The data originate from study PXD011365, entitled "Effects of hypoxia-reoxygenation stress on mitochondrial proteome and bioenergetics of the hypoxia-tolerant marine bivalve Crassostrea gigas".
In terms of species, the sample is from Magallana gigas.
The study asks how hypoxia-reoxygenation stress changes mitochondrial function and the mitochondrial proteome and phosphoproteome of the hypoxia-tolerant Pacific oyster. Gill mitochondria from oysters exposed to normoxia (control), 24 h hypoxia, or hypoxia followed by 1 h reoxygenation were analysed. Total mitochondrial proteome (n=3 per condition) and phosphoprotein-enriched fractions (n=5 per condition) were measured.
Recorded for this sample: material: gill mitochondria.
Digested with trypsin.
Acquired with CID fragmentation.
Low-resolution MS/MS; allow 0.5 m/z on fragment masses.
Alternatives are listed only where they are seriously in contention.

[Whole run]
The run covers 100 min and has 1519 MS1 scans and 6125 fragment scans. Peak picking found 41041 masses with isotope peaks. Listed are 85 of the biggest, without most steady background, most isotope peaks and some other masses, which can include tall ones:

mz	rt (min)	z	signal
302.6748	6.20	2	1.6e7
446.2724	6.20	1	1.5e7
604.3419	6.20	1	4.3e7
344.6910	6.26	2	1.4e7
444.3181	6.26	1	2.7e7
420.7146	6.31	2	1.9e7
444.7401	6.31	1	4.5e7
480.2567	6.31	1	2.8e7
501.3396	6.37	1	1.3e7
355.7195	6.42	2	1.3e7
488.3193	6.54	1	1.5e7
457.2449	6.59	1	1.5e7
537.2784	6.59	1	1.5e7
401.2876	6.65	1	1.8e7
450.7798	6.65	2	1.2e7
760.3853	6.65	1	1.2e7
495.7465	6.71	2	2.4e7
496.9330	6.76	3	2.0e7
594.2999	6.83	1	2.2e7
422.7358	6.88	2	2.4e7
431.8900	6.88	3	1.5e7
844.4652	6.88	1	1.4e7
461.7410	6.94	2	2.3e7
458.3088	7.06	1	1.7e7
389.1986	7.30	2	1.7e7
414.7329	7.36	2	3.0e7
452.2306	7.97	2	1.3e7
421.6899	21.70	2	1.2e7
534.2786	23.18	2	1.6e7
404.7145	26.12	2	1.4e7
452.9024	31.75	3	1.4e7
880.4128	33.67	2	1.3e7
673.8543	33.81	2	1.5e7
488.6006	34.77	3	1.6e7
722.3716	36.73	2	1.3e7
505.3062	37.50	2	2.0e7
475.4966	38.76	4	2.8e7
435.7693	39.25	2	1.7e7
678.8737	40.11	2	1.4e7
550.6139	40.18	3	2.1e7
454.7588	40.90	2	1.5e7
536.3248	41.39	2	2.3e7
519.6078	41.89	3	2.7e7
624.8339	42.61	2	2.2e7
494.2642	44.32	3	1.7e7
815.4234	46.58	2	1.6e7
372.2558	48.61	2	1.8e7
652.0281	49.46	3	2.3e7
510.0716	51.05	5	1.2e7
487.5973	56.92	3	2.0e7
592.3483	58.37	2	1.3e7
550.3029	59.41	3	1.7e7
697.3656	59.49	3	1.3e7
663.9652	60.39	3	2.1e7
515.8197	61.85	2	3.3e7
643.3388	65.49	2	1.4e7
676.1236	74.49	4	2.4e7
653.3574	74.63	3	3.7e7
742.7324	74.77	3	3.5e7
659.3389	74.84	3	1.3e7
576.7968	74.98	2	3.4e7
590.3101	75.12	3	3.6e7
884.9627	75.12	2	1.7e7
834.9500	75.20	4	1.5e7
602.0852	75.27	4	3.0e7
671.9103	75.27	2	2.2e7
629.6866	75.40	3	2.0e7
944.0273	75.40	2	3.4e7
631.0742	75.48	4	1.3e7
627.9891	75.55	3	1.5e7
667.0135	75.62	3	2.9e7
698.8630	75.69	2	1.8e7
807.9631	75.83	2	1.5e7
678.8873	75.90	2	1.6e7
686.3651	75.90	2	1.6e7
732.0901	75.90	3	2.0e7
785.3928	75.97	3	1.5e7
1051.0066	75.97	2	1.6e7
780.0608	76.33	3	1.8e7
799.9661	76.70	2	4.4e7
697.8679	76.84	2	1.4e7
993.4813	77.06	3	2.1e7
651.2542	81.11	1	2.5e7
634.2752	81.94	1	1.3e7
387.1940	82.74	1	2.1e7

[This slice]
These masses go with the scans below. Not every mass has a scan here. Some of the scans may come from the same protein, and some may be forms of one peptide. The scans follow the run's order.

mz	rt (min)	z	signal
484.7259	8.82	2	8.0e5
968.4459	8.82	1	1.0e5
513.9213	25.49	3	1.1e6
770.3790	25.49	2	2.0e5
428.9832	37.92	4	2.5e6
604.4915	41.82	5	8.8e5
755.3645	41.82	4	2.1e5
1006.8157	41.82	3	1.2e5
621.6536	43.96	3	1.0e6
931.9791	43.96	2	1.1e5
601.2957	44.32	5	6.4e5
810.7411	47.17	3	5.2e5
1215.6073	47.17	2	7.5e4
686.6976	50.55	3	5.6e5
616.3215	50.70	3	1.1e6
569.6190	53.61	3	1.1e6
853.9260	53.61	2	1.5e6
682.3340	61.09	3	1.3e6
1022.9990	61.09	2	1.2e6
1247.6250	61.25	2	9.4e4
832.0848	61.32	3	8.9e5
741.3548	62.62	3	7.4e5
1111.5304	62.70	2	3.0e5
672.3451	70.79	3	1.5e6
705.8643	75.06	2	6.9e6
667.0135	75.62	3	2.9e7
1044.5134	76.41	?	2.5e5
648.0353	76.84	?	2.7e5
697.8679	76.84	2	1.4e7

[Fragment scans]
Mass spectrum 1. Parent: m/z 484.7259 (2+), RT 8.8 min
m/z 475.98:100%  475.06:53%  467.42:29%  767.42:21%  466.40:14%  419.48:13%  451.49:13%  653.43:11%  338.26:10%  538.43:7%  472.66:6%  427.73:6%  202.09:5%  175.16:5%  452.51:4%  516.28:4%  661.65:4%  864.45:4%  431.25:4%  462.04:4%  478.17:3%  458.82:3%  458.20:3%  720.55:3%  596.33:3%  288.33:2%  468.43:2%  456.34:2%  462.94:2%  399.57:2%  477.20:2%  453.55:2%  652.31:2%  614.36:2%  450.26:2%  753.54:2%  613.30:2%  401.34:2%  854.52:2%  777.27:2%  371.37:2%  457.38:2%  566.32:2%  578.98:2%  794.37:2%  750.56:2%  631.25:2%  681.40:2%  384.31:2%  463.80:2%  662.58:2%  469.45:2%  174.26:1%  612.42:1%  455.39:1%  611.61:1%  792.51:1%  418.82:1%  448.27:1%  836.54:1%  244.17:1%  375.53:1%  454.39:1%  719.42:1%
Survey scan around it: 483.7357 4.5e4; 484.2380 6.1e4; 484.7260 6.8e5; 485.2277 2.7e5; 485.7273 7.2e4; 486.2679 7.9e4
Fragment matches:
* 175.16 = y1
* 338.26 = y2
* 451.49 = y3
* 538.43 = y4
* 653.43 = y5
* 767.42 = y6
* 427.73 = y7^2
* 202.09 = b2
* 431.25 = b4
* 288.33 = a3
* 475.98 = p-H2O^2
* 452.51 = y3+i
Interpretation: NSNDSIYR (prob. 99%)

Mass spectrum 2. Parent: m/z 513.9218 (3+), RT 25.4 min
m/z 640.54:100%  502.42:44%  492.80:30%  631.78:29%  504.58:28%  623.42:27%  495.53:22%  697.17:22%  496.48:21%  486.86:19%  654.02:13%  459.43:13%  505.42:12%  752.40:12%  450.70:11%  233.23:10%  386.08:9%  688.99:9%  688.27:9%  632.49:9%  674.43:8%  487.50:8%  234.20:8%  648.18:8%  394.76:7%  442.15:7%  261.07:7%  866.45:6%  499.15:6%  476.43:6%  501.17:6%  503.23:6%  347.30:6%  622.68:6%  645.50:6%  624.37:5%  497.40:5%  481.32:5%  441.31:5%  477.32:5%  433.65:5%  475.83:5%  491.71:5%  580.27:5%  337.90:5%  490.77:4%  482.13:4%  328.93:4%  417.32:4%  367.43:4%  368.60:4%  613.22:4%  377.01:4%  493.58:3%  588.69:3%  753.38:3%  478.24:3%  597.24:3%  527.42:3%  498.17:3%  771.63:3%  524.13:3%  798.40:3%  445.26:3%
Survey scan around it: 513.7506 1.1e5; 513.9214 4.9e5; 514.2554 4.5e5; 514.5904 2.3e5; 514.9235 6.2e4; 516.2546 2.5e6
Fragment matches:
* 347.30 = y3
* 476.43 = y4
* 623.42 = y5
* 752.40 = y6
* 866.45 = y7
* 640.54 = y10^2
* 697.17 = y11^2
* 261.07 = b2
* 417.32 = b3
* 674.43 = b5
* 654.02 = b10^2
* 233.23 = a2
* 624.37 = y5+i
* 753.38 = y6+i
Interpretation: FLREQNEM[+15.9949]ELSK (prob. 99%)

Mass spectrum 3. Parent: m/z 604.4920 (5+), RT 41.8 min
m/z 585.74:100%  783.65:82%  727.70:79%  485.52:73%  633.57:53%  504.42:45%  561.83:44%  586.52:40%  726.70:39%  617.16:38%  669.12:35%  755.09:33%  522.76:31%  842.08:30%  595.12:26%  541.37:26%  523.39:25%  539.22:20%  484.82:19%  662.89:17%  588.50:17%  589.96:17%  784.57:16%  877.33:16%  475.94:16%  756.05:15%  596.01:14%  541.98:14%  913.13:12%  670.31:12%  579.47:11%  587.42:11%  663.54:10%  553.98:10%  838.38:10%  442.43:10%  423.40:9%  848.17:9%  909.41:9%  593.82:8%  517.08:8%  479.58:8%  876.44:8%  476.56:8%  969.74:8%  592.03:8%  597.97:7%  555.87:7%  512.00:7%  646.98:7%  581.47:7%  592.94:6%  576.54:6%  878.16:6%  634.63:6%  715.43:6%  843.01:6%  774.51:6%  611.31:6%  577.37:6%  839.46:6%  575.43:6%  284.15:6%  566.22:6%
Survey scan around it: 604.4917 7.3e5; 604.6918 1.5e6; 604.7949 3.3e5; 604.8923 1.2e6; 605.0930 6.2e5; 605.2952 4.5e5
Fragment matches:
* 597.97 = y12^2
* 633.57 = y13^2
* 669.12 = y14^2
* 726.70 = y15^2
* 755.09 = y16^2
* 783.65 = y17^2
* 522.76 = y17^3
* 848.17 = y18^2
* 876.44 = y19^2
* 617.16 = y20^3
* 662.89 = b13^2
* 504.42 = b15^3
* 523.39 = b16^3
* 842.08 = b17^2
* 561.83 = b17^3
* 877.33 = b18^2
* 913.13 = b19^2
* 484.82 = y15^3 or y10^2
* 585.74 = b11^2 or b18^3
* 727.70 = b22^3 or b14^2
Interpretation: M[+15.9949]LGNHDKTEGAPGEGGDAALLEEGGALHGAK (prob. 90%)

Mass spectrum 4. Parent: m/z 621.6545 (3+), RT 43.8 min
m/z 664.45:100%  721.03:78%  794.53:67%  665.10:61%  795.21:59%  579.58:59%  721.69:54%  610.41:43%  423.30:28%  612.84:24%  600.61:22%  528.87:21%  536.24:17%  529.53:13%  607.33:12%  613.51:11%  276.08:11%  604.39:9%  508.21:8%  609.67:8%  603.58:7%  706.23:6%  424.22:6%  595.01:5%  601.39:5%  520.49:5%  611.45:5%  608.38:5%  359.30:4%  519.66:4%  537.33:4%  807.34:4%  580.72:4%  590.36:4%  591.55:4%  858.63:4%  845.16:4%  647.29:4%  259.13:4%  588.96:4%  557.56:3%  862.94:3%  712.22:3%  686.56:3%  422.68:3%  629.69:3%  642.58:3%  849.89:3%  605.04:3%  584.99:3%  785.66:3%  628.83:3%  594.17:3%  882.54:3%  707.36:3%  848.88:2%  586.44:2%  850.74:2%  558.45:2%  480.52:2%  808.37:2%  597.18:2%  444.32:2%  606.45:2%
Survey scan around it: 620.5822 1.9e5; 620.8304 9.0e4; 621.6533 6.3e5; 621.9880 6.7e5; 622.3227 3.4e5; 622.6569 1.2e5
Fragment matches:
* 528.87 = y9^2
* 579.58 = y10^2
* 628.83 = y11^2
* 664.45 = y12^2
* 721.03 = y13^2
* 794.53 = y14^2
* 276.08 = b2
* 423.30 = b3
* 536.24 = b4
* 607.33 = b5
* 807.34 = b7
* 508.21 = a4
* 424.22 = b3+i
* 537.33 = b4+i
* 608.38 = b5+i
* 808.37 = b7+i
Interpretation: M[+15.9949]QFIAVTPPSTEVRDR (prob. 99%)

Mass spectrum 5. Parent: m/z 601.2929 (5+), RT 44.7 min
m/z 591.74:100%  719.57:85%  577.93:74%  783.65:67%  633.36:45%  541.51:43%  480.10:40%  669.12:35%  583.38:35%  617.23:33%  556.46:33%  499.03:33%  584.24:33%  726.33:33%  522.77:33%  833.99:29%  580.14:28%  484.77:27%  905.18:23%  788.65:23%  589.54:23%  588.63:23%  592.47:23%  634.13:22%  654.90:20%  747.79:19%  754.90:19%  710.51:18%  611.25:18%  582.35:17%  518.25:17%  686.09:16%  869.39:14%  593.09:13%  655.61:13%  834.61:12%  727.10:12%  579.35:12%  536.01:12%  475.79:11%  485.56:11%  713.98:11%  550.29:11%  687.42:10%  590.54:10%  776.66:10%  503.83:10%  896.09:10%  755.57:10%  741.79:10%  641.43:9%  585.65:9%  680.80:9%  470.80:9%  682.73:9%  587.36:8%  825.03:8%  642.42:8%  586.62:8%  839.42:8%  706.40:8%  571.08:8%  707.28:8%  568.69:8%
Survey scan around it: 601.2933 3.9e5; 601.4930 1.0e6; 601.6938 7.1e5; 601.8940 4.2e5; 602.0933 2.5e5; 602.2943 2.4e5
Compared with scan 3, the neutral mass is about 16.00 Da lighter. Recurring here: that scan's y15^2, y16^2, y17^2, y17^3 and y20^3. Shifted by that mass, divided by the ion's charge: scan 3's b15^3 to 499.03, b17^2 to 833.99, b17^3 to 556.46, b19^2 to 905.18.
Fragment matches:
* 710.51 = y8
* 839.42 = y9
* 726.33 = y15^2
* 754.90 = y16^2
* 783.65 = y17^2
* 522.77 = y17^3
* 617.23 = y20^3
* 577.93 = b11^2
* 719.57 = b14^2
* 747.79 = b15^2
* 499.03 = b15^3
* 833.99 = b17^2
* 556.46 = b17^3
* 905.18 = b19^2
* 869.39 = b18^2 or a8
Interpretation: MLGNHDKTEGAPGEGGDAALLEEGGALHGAK (prob. 90%)

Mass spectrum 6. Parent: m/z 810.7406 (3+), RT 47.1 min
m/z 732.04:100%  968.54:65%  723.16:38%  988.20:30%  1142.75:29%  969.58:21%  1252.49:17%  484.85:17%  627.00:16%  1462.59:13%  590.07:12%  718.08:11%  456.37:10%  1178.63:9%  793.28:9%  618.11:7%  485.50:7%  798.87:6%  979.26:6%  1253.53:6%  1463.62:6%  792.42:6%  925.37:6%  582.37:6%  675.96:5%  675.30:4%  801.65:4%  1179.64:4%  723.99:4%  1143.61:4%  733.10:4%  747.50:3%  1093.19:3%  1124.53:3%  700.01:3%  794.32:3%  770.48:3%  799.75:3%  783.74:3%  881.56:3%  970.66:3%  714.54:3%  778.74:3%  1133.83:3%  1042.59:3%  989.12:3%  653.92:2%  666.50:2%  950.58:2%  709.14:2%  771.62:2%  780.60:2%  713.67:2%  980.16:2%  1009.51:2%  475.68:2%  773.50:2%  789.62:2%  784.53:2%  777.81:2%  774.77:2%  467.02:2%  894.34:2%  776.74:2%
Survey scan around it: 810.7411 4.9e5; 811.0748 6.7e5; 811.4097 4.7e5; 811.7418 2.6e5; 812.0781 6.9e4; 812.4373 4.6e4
Fragment matches:
* 456.37 = y4
* 770.48 = y7
* 968.54 = y9
* 484.85 = y9^2
* 1178.63 = y11
* 590.07 = y11^2
* 653.92 = y12^2
* 793.28 = b6
* 894.34 = b7
* 1009.51 = b8
* 1124.53 = b9
* 1252.49 = b10
* 627.00 = b10^2
* 675.30 = b11^2
* 1462.59 = b12
* 732.04 = b12^2
* 881.56 = b15^2
* 988.20 = b17^2
* 1093.19 = b19^2
* 1142.75 = b20^2
* 950.58 = y9-H2O
* 723.16 = b12-H2O^2 or b12-NH3^2
* 794.32 = b6+i
* 969.58 = y9+i
* 1179.64 = y11+i
* 1253.53 = b10+i
* 1463.62 = b12+i
Interpretation: M[+15.9949]RYDPNTDDQPIPTTNVPIVK (prob. 99%)

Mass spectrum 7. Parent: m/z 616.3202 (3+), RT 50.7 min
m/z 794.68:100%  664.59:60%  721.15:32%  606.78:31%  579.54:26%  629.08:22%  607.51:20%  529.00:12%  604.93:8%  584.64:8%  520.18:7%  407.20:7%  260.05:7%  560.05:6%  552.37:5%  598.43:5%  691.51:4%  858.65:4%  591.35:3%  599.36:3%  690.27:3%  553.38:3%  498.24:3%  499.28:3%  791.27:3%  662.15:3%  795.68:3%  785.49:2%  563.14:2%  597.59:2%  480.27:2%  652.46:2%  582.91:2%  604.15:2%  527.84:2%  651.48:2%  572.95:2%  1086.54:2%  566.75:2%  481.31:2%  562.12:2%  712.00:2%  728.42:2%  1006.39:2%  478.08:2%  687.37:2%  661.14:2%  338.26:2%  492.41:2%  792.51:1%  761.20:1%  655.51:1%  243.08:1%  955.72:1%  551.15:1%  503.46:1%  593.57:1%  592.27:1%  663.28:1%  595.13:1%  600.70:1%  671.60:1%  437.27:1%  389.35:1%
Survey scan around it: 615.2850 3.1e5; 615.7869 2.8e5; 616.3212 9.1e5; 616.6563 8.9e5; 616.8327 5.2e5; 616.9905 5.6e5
Relative to scan 4, this peptide measures about 16.00 Da lighter. The peaks in common include scan 4's y9^2, y10^2, y11^2, y12^2, y13^2 and y14^2. Moved by the same mass: scan 4's b2 to 260.05, b3 to 407.20, b4 to 520.18, b5 to 591.35, b7 to 791.27.
Fragment matches:
* 480.27 = y8^2
* 529.00 = y9^2
* 579.54 = y10^2
* 629.08 = y11^2
* 664.59 = y12^2
* 721.15 = y13^2
* 794.68 = y14^2
* 858.65 = y15^2
* 260.05 = b2
* 407.20 = b3
* 520.18 = b4
* 591.35 = b5
* 690.27 = b6
* 791.27 = b7
* 527.84 = b10-H2O^2
* 592.27 = b5+i
Interpretation: MQFIAVTPPSTEVRDR (prob. 99%)

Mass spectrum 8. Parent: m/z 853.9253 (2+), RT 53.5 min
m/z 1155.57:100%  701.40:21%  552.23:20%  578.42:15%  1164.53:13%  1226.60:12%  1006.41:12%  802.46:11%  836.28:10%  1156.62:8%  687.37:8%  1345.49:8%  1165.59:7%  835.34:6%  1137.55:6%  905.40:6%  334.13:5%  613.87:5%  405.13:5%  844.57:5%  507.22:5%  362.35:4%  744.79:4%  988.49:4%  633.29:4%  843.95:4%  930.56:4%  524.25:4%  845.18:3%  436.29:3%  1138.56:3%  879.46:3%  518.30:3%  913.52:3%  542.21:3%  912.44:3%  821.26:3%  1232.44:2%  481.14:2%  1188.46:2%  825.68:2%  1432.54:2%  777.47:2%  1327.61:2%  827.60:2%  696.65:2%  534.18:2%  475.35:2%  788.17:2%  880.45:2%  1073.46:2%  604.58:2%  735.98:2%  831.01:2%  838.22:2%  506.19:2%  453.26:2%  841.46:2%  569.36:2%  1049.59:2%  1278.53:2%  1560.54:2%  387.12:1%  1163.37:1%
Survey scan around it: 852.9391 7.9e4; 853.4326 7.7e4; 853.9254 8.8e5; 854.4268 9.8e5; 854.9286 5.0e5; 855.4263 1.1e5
Fragment matches:
* 362.35 = y3
* 475.35 = y4
* 701.40 = y6
* 802.46 = y7
* 930.56 = y8
* 1155.57 = y10
* 578.42 = y10^2
* 1226.60 = y11
* 613.87 = y11^2
* 687.37 = y12^2
* 744.79 = y13^2
* 334.13 = b3
* 481.14 = b4
* 552.23 = b5
* 777.47 = b7
* 905.40 = b8
* 1006.41 = b9
* 1232.44 = b11
* 1345.49 = b12
* 1432.54 = b13
* 912.44 = y8-H2O
* 913.52 = y8-NH3
* 1137.55 = y10-H2O
* 534.18 = b5-H2O
* 988.49 = b9-H2O
* 1327.61 = b12-H2O
* 524.25 = a5
* 1156.62 = y10+i
Interpretation: AFDFAPQQTPELSQK (prob. 99%)

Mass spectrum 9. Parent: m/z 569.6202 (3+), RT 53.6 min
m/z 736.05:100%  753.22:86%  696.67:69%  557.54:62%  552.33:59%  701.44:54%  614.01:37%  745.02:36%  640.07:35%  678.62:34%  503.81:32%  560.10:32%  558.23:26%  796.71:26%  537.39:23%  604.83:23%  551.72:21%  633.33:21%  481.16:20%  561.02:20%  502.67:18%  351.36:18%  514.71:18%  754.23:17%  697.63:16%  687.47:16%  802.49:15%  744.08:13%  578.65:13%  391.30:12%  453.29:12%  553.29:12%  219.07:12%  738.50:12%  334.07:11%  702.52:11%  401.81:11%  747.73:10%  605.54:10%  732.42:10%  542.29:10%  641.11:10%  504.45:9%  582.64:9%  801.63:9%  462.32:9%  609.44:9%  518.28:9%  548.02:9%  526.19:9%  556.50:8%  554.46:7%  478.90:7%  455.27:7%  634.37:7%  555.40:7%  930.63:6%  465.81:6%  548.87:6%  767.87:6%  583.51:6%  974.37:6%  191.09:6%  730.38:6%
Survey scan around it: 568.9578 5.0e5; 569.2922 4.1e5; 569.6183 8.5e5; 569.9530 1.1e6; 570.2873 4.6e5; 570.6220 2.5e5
Same neutral mass as scan 8, at another charge and at about the same time. Shared peaks include that scan's b4, y6, y7, y8, y10^2, y11^2, y12^2 and y13^2.
Fragment matches:
* 701.44 = y6
* 351.36 = y6^2
* 802.49 = y7
* 401.81 = y7^2
* 930.63 = y8
* 465.81 = y8^2
* 578.65 = y10^2
* 614.01 = y11^2
* 687.47 = y12^2
* 745.02 = y13^2
* 219.07 = b2
* 334.07 = b3
* 481.16 = b4
* 503.81 = b9^2
* 191.09 = a2
* 453.29 = b8^2 or a4
* 552.33 = b5 or b10^2
* 702.52 = y6+i
Interpretation: AFDFAPQQTPELSQK (prob. 99%)

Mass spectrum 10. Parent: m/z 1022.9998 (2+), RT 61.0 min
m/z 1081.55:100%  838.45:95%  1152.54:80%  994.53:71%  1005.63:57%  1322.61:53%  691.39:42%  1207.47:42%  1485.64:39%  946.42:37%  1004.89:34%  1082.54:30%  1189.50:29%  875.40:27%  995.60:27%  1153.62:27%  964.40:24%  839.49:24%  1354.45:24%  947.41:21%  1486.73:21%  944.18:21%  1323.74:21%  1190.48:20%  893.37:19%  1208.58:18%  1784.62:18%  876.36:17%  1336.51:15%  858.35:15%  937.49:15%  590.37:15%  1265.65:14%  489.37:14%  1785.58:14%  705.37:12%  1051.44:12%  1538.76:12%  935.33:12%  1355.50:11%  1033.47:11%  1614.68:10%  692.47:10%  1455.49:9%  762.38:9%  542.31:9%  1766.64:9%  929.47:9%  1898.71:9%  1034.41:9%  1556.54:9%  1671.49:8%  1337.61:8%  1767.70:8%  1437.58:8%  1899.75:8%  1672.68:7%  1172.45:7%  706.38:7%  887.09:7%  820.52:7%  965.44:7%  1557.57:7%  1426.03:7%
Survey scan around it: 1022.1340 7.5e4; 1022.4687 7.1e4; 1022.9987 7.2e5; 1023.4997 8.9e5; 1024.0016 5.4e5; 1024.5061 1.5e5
Fragment matches:
* 489.37 = y4
* 590.37 = y5
* 691.39 = y6
* 838.45 = y7
* 937.49 = y8
* 994.53 = y9
* 1081.55 = y10
* 1152.54 = y11
* 1265.65 = y12
* 1322.61 = y13
* 1485.64 = y14
* 1614.68 = y15
* 858.35 = y16^2
* 887.09 = y17^2
* 944.18 = y18^2
* 893.37 = b9
* 964.40 = b10
* 1051.44 = b11
* 1207.47 = b13
* 1898.71 = b19
* 820.52 = y7-H2O
* 542.31 = b6-H2O
* 705.37 = b7-H2O
* 762.38 = b8-H2O
* 875.40 = b9-H2O
* 946.42 = b10-H2O
* 1033.47 = b11-H2O
* 1189.50 = b13-H2O
* 1336.51 = b14-H2O
* 1437.58 = b15-H2O
* 1538.76 = b16-H2O
* 692.47 = y6+i
* 839.49 = y7+i
* 965.44 = b10+i
* 995.60 = y9+i
* 1082.54 = y10+i
* 1153.62 = y11+i
* 1208.58 = b13+i
* 1323.74 = y13+i
* 1486.73 = y14+i
* 1899.75 = b19+i
Interpretation: SANGTEYGLASGVFTTDINK (prob. 99%)

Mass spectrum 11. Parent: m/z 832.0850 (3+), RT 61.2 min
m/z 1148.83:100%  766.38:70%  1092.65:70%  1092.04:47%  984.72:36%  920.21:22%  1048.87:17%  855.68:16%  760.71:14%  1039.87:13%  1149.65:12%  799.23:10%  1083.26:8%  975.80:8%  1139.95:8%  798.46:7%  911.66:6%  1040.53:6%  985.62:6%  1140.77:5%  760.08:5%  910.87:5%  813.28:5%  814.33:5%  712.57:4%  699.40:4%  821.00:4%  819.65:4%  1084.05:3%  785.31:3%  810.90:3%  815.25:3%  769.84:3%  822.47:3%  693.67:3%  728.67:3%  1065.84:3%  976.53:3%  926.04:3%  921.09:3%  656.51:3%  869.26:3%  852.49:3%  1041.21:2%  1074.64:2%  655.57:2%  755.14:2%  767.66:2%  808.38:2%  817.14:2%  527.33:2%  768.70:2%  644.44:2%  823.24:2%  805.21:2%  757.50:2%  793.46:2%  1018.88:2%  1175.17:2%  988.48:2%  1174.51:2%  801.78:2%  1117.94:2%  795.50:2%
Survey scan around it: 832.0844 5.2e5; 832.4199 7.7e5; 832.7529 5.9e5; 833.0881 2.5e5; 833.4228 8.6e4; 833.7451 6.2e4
Fragment matches:
* 644.44 = y6
* 757.50 = y7
* 712.57 = y13^2
* 769.84 = y14^2
* 798.46 = y15^2
* 855.68 = y16^2
* 920.21 = y17^2
* 984.72 = y18^2
* 1048.87 = y19^2
* 1092.04 = y20^2
* 1148.83 = y21^2
* 766.38 = y21^3
* 799.23 = y22^3
* 527.33 = b5
* 656.51 = b6
* 785.31 = b7
* 1039.87 = y19-H2O^2 or y19-NH3^2
Interpretation: VVISQEENGDDIDHDALLAEAIK (prob. 99%)

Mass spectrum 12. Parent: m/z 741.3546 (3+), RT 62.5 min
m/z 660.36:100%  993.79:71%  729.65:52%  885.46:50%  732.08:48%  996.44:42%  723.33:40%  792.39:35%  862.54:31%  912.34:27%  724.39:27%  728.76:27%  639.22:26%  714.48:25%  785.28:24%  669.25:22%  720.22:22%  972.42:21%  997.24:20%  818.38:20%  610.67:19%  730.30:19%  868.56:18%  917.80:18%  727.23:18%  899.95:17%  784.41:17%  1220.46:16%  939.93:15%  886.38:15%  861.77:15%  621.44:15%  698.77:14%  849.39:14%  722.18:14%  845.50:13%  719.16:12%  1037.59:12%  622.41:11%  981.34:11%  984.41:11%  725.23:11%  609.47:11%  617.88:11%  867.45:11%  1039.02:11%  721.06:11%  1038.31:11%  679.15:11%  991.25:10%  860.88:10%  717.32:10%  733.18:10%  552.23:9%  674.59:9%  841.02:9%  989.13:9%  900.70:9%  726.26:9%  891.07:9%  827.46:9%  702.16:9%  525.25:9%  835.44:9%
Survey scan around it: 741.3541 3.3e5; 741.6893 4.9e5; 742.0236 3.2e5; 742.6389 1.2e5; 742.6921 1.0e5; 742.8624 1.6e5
Fragment matches:
* 525.25 = y4
* 639.22 = y5
* 885.46 = y7
* 984.41 = y8
* 552.23 = b5
* 669.25 = b13^2
* 792.39 = b15^2
* 849.39 = b16^2
* 899.95 = b17^2
* 867.45 = y7-H2O
* 660.36 = b13-H2O^2
* 886.38 = y7+i
Interpretation: AM[+15.9949]YVADNLDAGTVFVNTYNK (prob. 90%)

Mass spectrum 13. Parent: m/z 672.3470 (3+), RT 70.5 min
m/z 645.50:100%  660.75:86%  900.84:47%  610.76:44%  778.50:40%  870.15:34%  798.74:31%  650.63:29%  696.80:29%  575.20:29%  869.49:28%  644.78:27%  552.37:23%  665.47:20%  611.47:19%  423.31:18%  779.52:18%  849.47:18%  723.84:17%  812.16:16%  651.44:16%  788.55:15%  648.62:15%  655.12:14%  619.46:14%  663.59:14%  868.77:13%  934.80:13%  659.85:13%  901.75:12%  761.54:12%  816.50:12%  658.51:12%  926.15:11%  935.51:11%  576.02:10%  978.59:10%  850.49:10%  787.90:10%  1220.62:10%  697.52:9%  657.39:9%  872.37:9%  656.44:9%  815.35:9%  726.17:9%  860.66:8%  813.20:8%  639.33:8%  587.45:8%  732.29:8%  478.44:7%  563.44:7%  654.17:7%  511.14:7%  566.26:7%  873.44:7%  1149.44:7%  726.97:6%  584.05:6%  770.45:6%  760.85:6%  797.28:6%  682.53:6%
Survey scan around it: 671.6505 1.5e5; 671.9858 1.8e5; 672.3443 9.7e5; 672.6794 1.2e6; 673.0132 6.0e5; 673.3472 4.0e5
Fragment matches:
* 423.31 = y3
* 552.37 = y4
* 665.47 = y5
* 778.50 = y6
* 849.47 = y7
* 978.59 = y8
* 563.44 = y9^2
* 648.62 = y11^2
* 798.74 = y14^2
* 900.84 = y16^2
* 584.05 = b11^2
* 619.46 = b12^2
* 732.29 = b14^2
* 760.85 = y13-H2O^2
* 587.45 = b6-H2O
* 1149.44 = b11-NH3
* 787.90 = b15-H2O^2
* 869.49 = b16-H2O^2
* 926.15 = b17-H2O^2
* 610.76 = b12-NH3^2 or b12-H2O^2
* 779.52 = y6+i
* 850.49 = y7+i
Interpretation: QSGFGKDLGM[+15.9949]EALLEYLK (prob. 99%)

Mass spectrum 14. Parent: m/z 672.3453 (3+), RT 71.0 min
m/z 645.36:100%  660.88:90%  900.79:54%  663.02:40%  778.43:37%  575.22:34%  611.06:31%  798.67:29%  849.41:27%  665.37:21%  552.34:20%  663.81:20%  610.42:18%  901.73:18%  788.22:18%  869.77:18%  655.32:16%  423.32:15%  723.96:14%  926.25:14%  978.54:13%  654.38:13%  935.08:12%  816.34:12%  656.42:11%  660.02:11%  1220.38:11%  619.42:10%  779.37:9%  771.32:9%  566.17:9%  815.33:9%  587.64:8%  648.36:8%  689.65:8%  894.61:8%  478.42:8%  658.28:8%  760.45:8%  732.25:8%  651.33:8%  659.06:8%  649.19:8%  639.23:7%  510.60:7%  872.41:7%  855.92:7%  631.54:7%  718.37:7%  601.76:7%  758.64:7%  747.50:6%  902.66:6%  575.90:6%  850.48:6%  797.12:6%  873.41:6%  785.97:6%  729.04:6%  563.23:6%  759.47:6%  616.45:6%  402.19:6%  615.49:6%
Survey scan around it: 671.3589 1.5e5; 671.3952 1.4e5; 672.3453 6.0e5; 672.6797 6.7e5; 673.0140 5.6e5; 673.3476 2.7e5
The same precursor as scan 13. The peaks in common include that scan's y4, y5, y6, y7, y8, y9^2, y14^2 and y16^2.
Fragment matches:
* 423.32 = y3
* 552.34 = y4
* 665.37 = y5
* 778.43 = y6
* 849.41 = y7
* 978.54 = y8
* 563.23 = y9^2
* 798.67 = y14^2
* 900.79 = y16^2
* 619.42 = b12^2
* 797.12 = b15^2
* 760.45 = y6-H2O
* 402.19 = b4-H2O
* 815.33 = b8-H2O
* 816.34 = b8-NH3
* 610.42 = b12-H2O^2
* 575.22 = b11-H2O^2 or b11-NH3^2
* 648.36 = y11^2 or y5-NH3
* 935.08 = b17^2 or y17-H2O^2
* 779.37 = y6+i
* 850.48 = y7+i
Interpretation: QSGFGKDLGM[+15.9949]EALLEYLK (prob. 99%)

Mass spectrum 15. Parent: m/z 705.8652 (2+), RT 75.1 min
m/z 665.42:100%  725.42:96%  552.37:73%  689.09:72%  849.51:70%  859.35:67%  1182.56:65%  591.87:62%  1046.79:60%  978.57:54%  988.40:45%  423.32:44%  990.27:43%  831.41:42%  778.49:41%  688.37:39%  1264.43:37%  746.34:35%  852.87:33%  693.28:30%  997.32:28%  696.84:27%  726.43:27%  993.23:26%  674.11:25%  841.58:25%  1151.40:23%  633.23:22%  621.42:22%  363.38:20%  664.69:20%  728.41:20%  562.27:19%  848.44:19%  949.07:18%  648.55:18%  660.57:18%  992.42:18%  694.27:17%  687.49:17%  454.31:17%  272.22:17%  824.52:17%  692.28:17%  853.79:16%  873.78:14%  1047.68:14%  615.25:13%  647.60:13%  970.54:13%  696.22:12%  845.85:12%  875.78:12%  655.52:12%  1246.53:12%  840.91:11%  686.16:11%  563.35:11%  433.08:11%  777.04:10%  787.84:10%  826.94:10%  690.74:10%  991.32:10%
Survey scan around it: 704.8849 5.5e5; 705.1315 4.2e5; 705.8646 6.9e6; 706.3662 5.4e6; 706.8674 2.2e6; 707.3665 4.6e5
Relative to scan 14, this peptide measures about 604.30 Da lighter. The peaks in common include that scan's y3, y4, y5, y6, y7 and y8.
Fragment matches:
* 423.32 = y3
* 552.37 = y4
* 665.42 = y5
* 778.49 = y6
* 849.51 = y7
* 978.57 = y8
* 1182.56 = y10
* 591.87 = y10^2
* 433.08 = b4
* 562.27 = b5
* 633.23 = b6
* 746.34 = b7
* 859.35 = b8
* 988.40 = b9
* 1151.40 = b10
* 1264.43 = b11
* 615.25 = b6-H2O
* 728.41 = b7-H2O
* 970.54 = b9-H2O
* 1246.53 = b11-H2O
* 696.84 = p-H2O^2
Interpretation: DLGM[+15.9949]EALLEYLK (prob. 99%)

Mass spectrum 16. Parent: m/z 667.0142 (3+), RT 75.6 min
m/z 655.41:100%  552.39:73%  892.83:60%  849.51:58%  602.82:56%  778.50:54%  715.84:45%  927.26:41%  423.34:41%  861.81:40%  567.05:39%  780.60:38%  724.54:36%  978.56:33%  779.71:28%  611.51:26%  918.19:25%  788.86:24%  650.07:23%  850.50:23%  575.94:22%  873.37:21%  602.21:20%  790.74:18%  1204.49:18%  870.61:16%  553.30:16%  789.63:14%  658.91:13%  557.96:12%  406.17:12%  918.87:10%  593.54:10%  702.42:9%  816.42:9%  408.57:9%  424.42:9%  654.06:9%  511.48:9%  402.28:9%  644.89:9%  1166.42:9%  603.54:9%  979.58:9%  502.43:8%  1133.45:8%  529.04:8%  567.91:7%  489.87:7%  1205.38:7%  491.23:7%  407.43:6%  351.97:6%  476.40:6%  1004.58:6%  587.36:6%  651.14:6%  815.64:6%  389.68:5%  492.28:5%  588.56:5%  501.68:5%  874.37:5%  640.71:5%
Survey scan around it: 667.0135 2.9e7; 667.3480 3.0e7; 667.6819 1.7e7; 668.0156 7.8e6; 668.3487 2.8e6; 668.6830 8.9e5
Relative to scan 14, the neutral mass is about 15.99 Da lighter. Recurring here: scan 14's y3, y4, y6, y7 and y8. Moved by the same mass, divided by the ion's charge: scan 14's b12^2 to 611.51, b15^2 to 788.86, y14^2 to 790.74, y16^2 to 892.83.
Fragment matches:
* 423.34 = y3
* 552.39 = y4
* 778.50 = y6
* 389.68 = y6^2
* 849.51 = y7
* 978.56 = y8
* 489.87 = y8^2
* 790.74 = y14^2
* 892.83 = y16^2
* 511.48 = b10^2
* 575.94 = b11^2
* 611.51 = b12^2
* 724.54 = b14^2
* 788.86 = b15^2
* 870.61 = b16^2
* 927.26 = b17^2
* 406.17 = y3-NH3
* 402.28 = b4-H2O
* 587.36 = b6-H2O
* 702.42 = b7-H2O
* 816.42 = b8-NH3
* 1133.45 = b11-NH3
* 658.91 = b13-H2O^2
* 918.19 = b17-H2O^2
* 502.43 = b10-H2O^2 or y13-H2O^3
* 424.42 = y3+i
* 553.30 = y4+i
* 850.50 = y7+i
* 979.58 = y8+i
Interpretation: QSGFGKDLGMEALLEYLK (prob. 99%)

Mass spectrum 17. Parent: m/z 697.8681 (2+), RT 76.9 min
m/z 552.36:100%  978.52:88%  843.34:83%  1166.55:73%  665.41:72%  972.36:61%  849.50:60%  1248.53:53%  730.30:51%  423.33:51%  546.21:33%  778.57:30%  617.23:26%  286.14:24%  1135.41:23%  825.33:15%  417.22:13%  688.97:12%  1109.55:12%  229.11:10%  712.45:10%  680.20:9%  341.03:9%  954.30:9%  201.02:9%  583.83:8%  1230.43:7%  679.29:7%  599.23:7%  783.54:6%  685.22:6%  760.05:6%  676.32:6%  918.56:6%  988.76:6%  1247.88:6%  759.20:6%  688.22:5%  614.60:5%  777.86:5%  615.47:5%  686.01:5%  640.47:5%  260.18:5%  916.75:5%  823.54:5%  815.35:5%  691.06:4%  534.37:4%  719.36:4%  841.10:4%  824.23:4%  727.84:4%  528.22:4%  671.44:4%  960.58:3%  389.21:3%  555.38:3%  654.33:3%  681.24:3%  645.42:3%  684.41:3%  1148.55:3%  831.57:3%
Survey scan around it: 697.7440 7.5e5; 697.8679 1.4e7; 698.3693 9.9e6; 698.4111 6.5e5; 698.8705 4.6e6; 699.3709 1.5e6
Relative to scan 15, this peptide measures about 15.99 Da lighter. Shared peaks include scan 15's y3, y4, y5, y6, y7 and y8. Shifted by that mass: that scan's b4 to 417.22, b5 to 546.21, b6 to 617.23, b7 to 730.30, b8 to 843.34.
Fragment matches:
* 260.18 = y2
* 423.33 = y3
* 552.36 = y4
* 665.41 = y5
* 778.57 = y6
* 849.50 = y7
* 978.52 = y8
* 1109.55 = y9
* 555.38 = y9^2
* 1166.55 = y10
* 583.83 = y10^2
* 640.47 = y11^2
* 229.11 = b2
* 286.14 = b3
* 417.22 = b4
* 546.21 = b5
* 617.23 = b6
* 730.30 = b7
* 843.34 = b8
* 972.36 = b9
* 1135.41 = b10
* 1248.53 = b11
* 534.37 = y4-H2O
* 831.57 = y7-H2O
* 960.58 = y8-H2O
* 1148.55 = y10-H2O
* 528.22 = b5-H2O
* 599.23 = b6-H2O
* 712.45 = b7-H2O
* 825.33 = b8-H2O
* 954.30 = b9-H2O
* 201.02 = a2
* 389.21 = a4
* 688.97 = p-H2O^2
Interpretation: DLGMEALLEYLK (prob. 99%)

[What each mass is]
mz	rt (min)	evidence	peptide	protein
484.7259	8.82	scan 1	NSNDSIYR	Major vault protein (K1QQR1)
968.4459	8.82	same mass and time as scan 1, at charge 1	NSNDSIYR	Major vault protein (K1QQR1)
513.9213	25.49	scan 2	FLREQNEM[+15.9949]ELSK	Major vault protein (K1QQR1)
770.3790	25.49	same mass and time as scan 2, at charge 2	FLREQNEM[+15.9949]ELSK	Major vault protein (K1QQR1)
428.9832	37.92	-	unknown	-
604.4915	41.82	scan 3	M[+15.9949]LGNHDKTEGAPGEGGDAALLEEGGALHGAK	FERM domain-containing protein (A0A8W8MXX5)
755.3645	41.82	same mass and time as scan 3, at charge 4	M[+15.9949]LGNHDKTEGAPGEGGDAALLEEGGALHGAK	FERM domain-containing protein (A0A8W8MXX5)
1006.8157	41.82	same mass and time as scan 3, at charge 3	M[+15.9949]LGNHDKTEGAPGEGGDAALLEEGGALHGAK	FERM domain-containing protein (A0A8W8MXX5)
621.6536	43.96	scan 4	M[+15.9949]QFIAVTPPSTEVRDR	FERM domain-containing protein (A0A8W8MXX5)
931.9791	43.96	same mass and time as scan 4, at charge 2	M[+15.9949]QFIAVTPPSTEVRDR	FERM domain-containing protein (A0A8W8MXX5)
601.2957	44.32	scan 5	MLGNHDKTEGAPGEGGDAALLEEGGALHGAK	FERM domain-containing protein (A0A8W8MXX5)
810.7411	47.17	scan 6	M[+15.9949]RYDPNTDDQPIPTTNVPIVK	FERM domain-containing protein (A0A8W8MXX5)
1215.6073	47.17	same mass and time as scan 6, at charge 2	M[+15.9949]RYDPNTDDQPIPTTNVPIVK	FERM domain-containing protein (A0A8W8MXX5)
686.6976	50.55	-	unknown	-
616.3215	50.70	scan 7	MQFIAVTPPSTEVRDR	FERM domain-containing protein (A0A8W8MXX5)
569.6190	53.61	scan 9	AFDFAPQQTPELSQK	FERM domain-containing protein (A0A8W8MXX5)
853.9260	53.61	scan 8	AFDFAPQQTPELSQK	FERM domain-containing protein (A0A8W8MXX5)
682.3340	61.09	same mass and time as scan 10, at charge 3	SANGTEYGLASGVFTTDINK	10-formyltetrahydrofolate dehydrogenase (A0A8W8LWV5)
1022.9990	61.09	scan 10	SANGTEYGLASGVFTTDINK	10-formyltetrahydrofolate dehydrogenase (A0A8W8LWV5)
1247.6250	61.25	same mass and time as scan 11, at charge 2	VVISQEENGDDIDHDALLAEAIK	FERM domain-containing protein (A0A8W8MXX5)
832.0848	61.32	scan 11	VVISQEENGDDIDHDALLAEAIK	FERM domain-containing protein (A0A8W8MXX5)
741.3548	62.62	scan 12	AM[+15.9949]YVADNLDAGTVFVNTYNK	10-formyltetrahydrofolate dehydrogenase (A0A8W8LWV5)
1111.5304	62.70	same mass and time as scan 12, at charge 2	AM[+15.9949]YVADNLDAGTVFVNTYNK	10-formyltetrahydrofolate dehydrogenase (A0A8W8LWV5)
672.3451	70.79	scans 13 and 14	QSGFGKDLGM[+15.9949]EALLEYLK	10-formyltetrahydrofolate dehydrogenase (A0A8W8LWV5)
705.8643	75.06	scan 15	DLGM[+15.9949]EALLEYLK	10-formyltetrahydrofolate dehydrogenase (A0A8W8LWV5)
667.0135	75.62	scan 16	QSGFGKDLGMEALLEYLK	10-formyltetrahydrofolate dehydrogenase (A0A8W8LWV5)
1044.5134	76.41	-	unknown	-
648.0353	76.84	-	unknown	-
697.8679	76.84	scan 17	DLGMEALLEYLK	10-formyltetrahydrofolate dehydrogenase (A0A8W8LWV5)

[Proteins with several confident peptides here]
- Scans 1 and 2: 2 peptides of Major vault protein (CGI_10024475, K1QQR1, Magallana gigas). These scans cover residues 4-11 and 760-771 of its 857 residues.
- Scans 3, 4, 5, 6, 7, 8, 9 and 11: 5 peptides of FERM domain-containing protein (A0A8W8MXX5, Magallana gigas). These scans cover residues 173-187, 434-464, 644-659, 717-737 and 793-815 of its 846 residues.
- Scans 10, 12, 13, 14, 15, 16 and 17: 4 peptides of 10-formyltetrahydrofolate dehydrogenase (A0A8W8LWV5, Magallana gigas). These scans cover residues 824-863 and 875-892 of its 904 residues.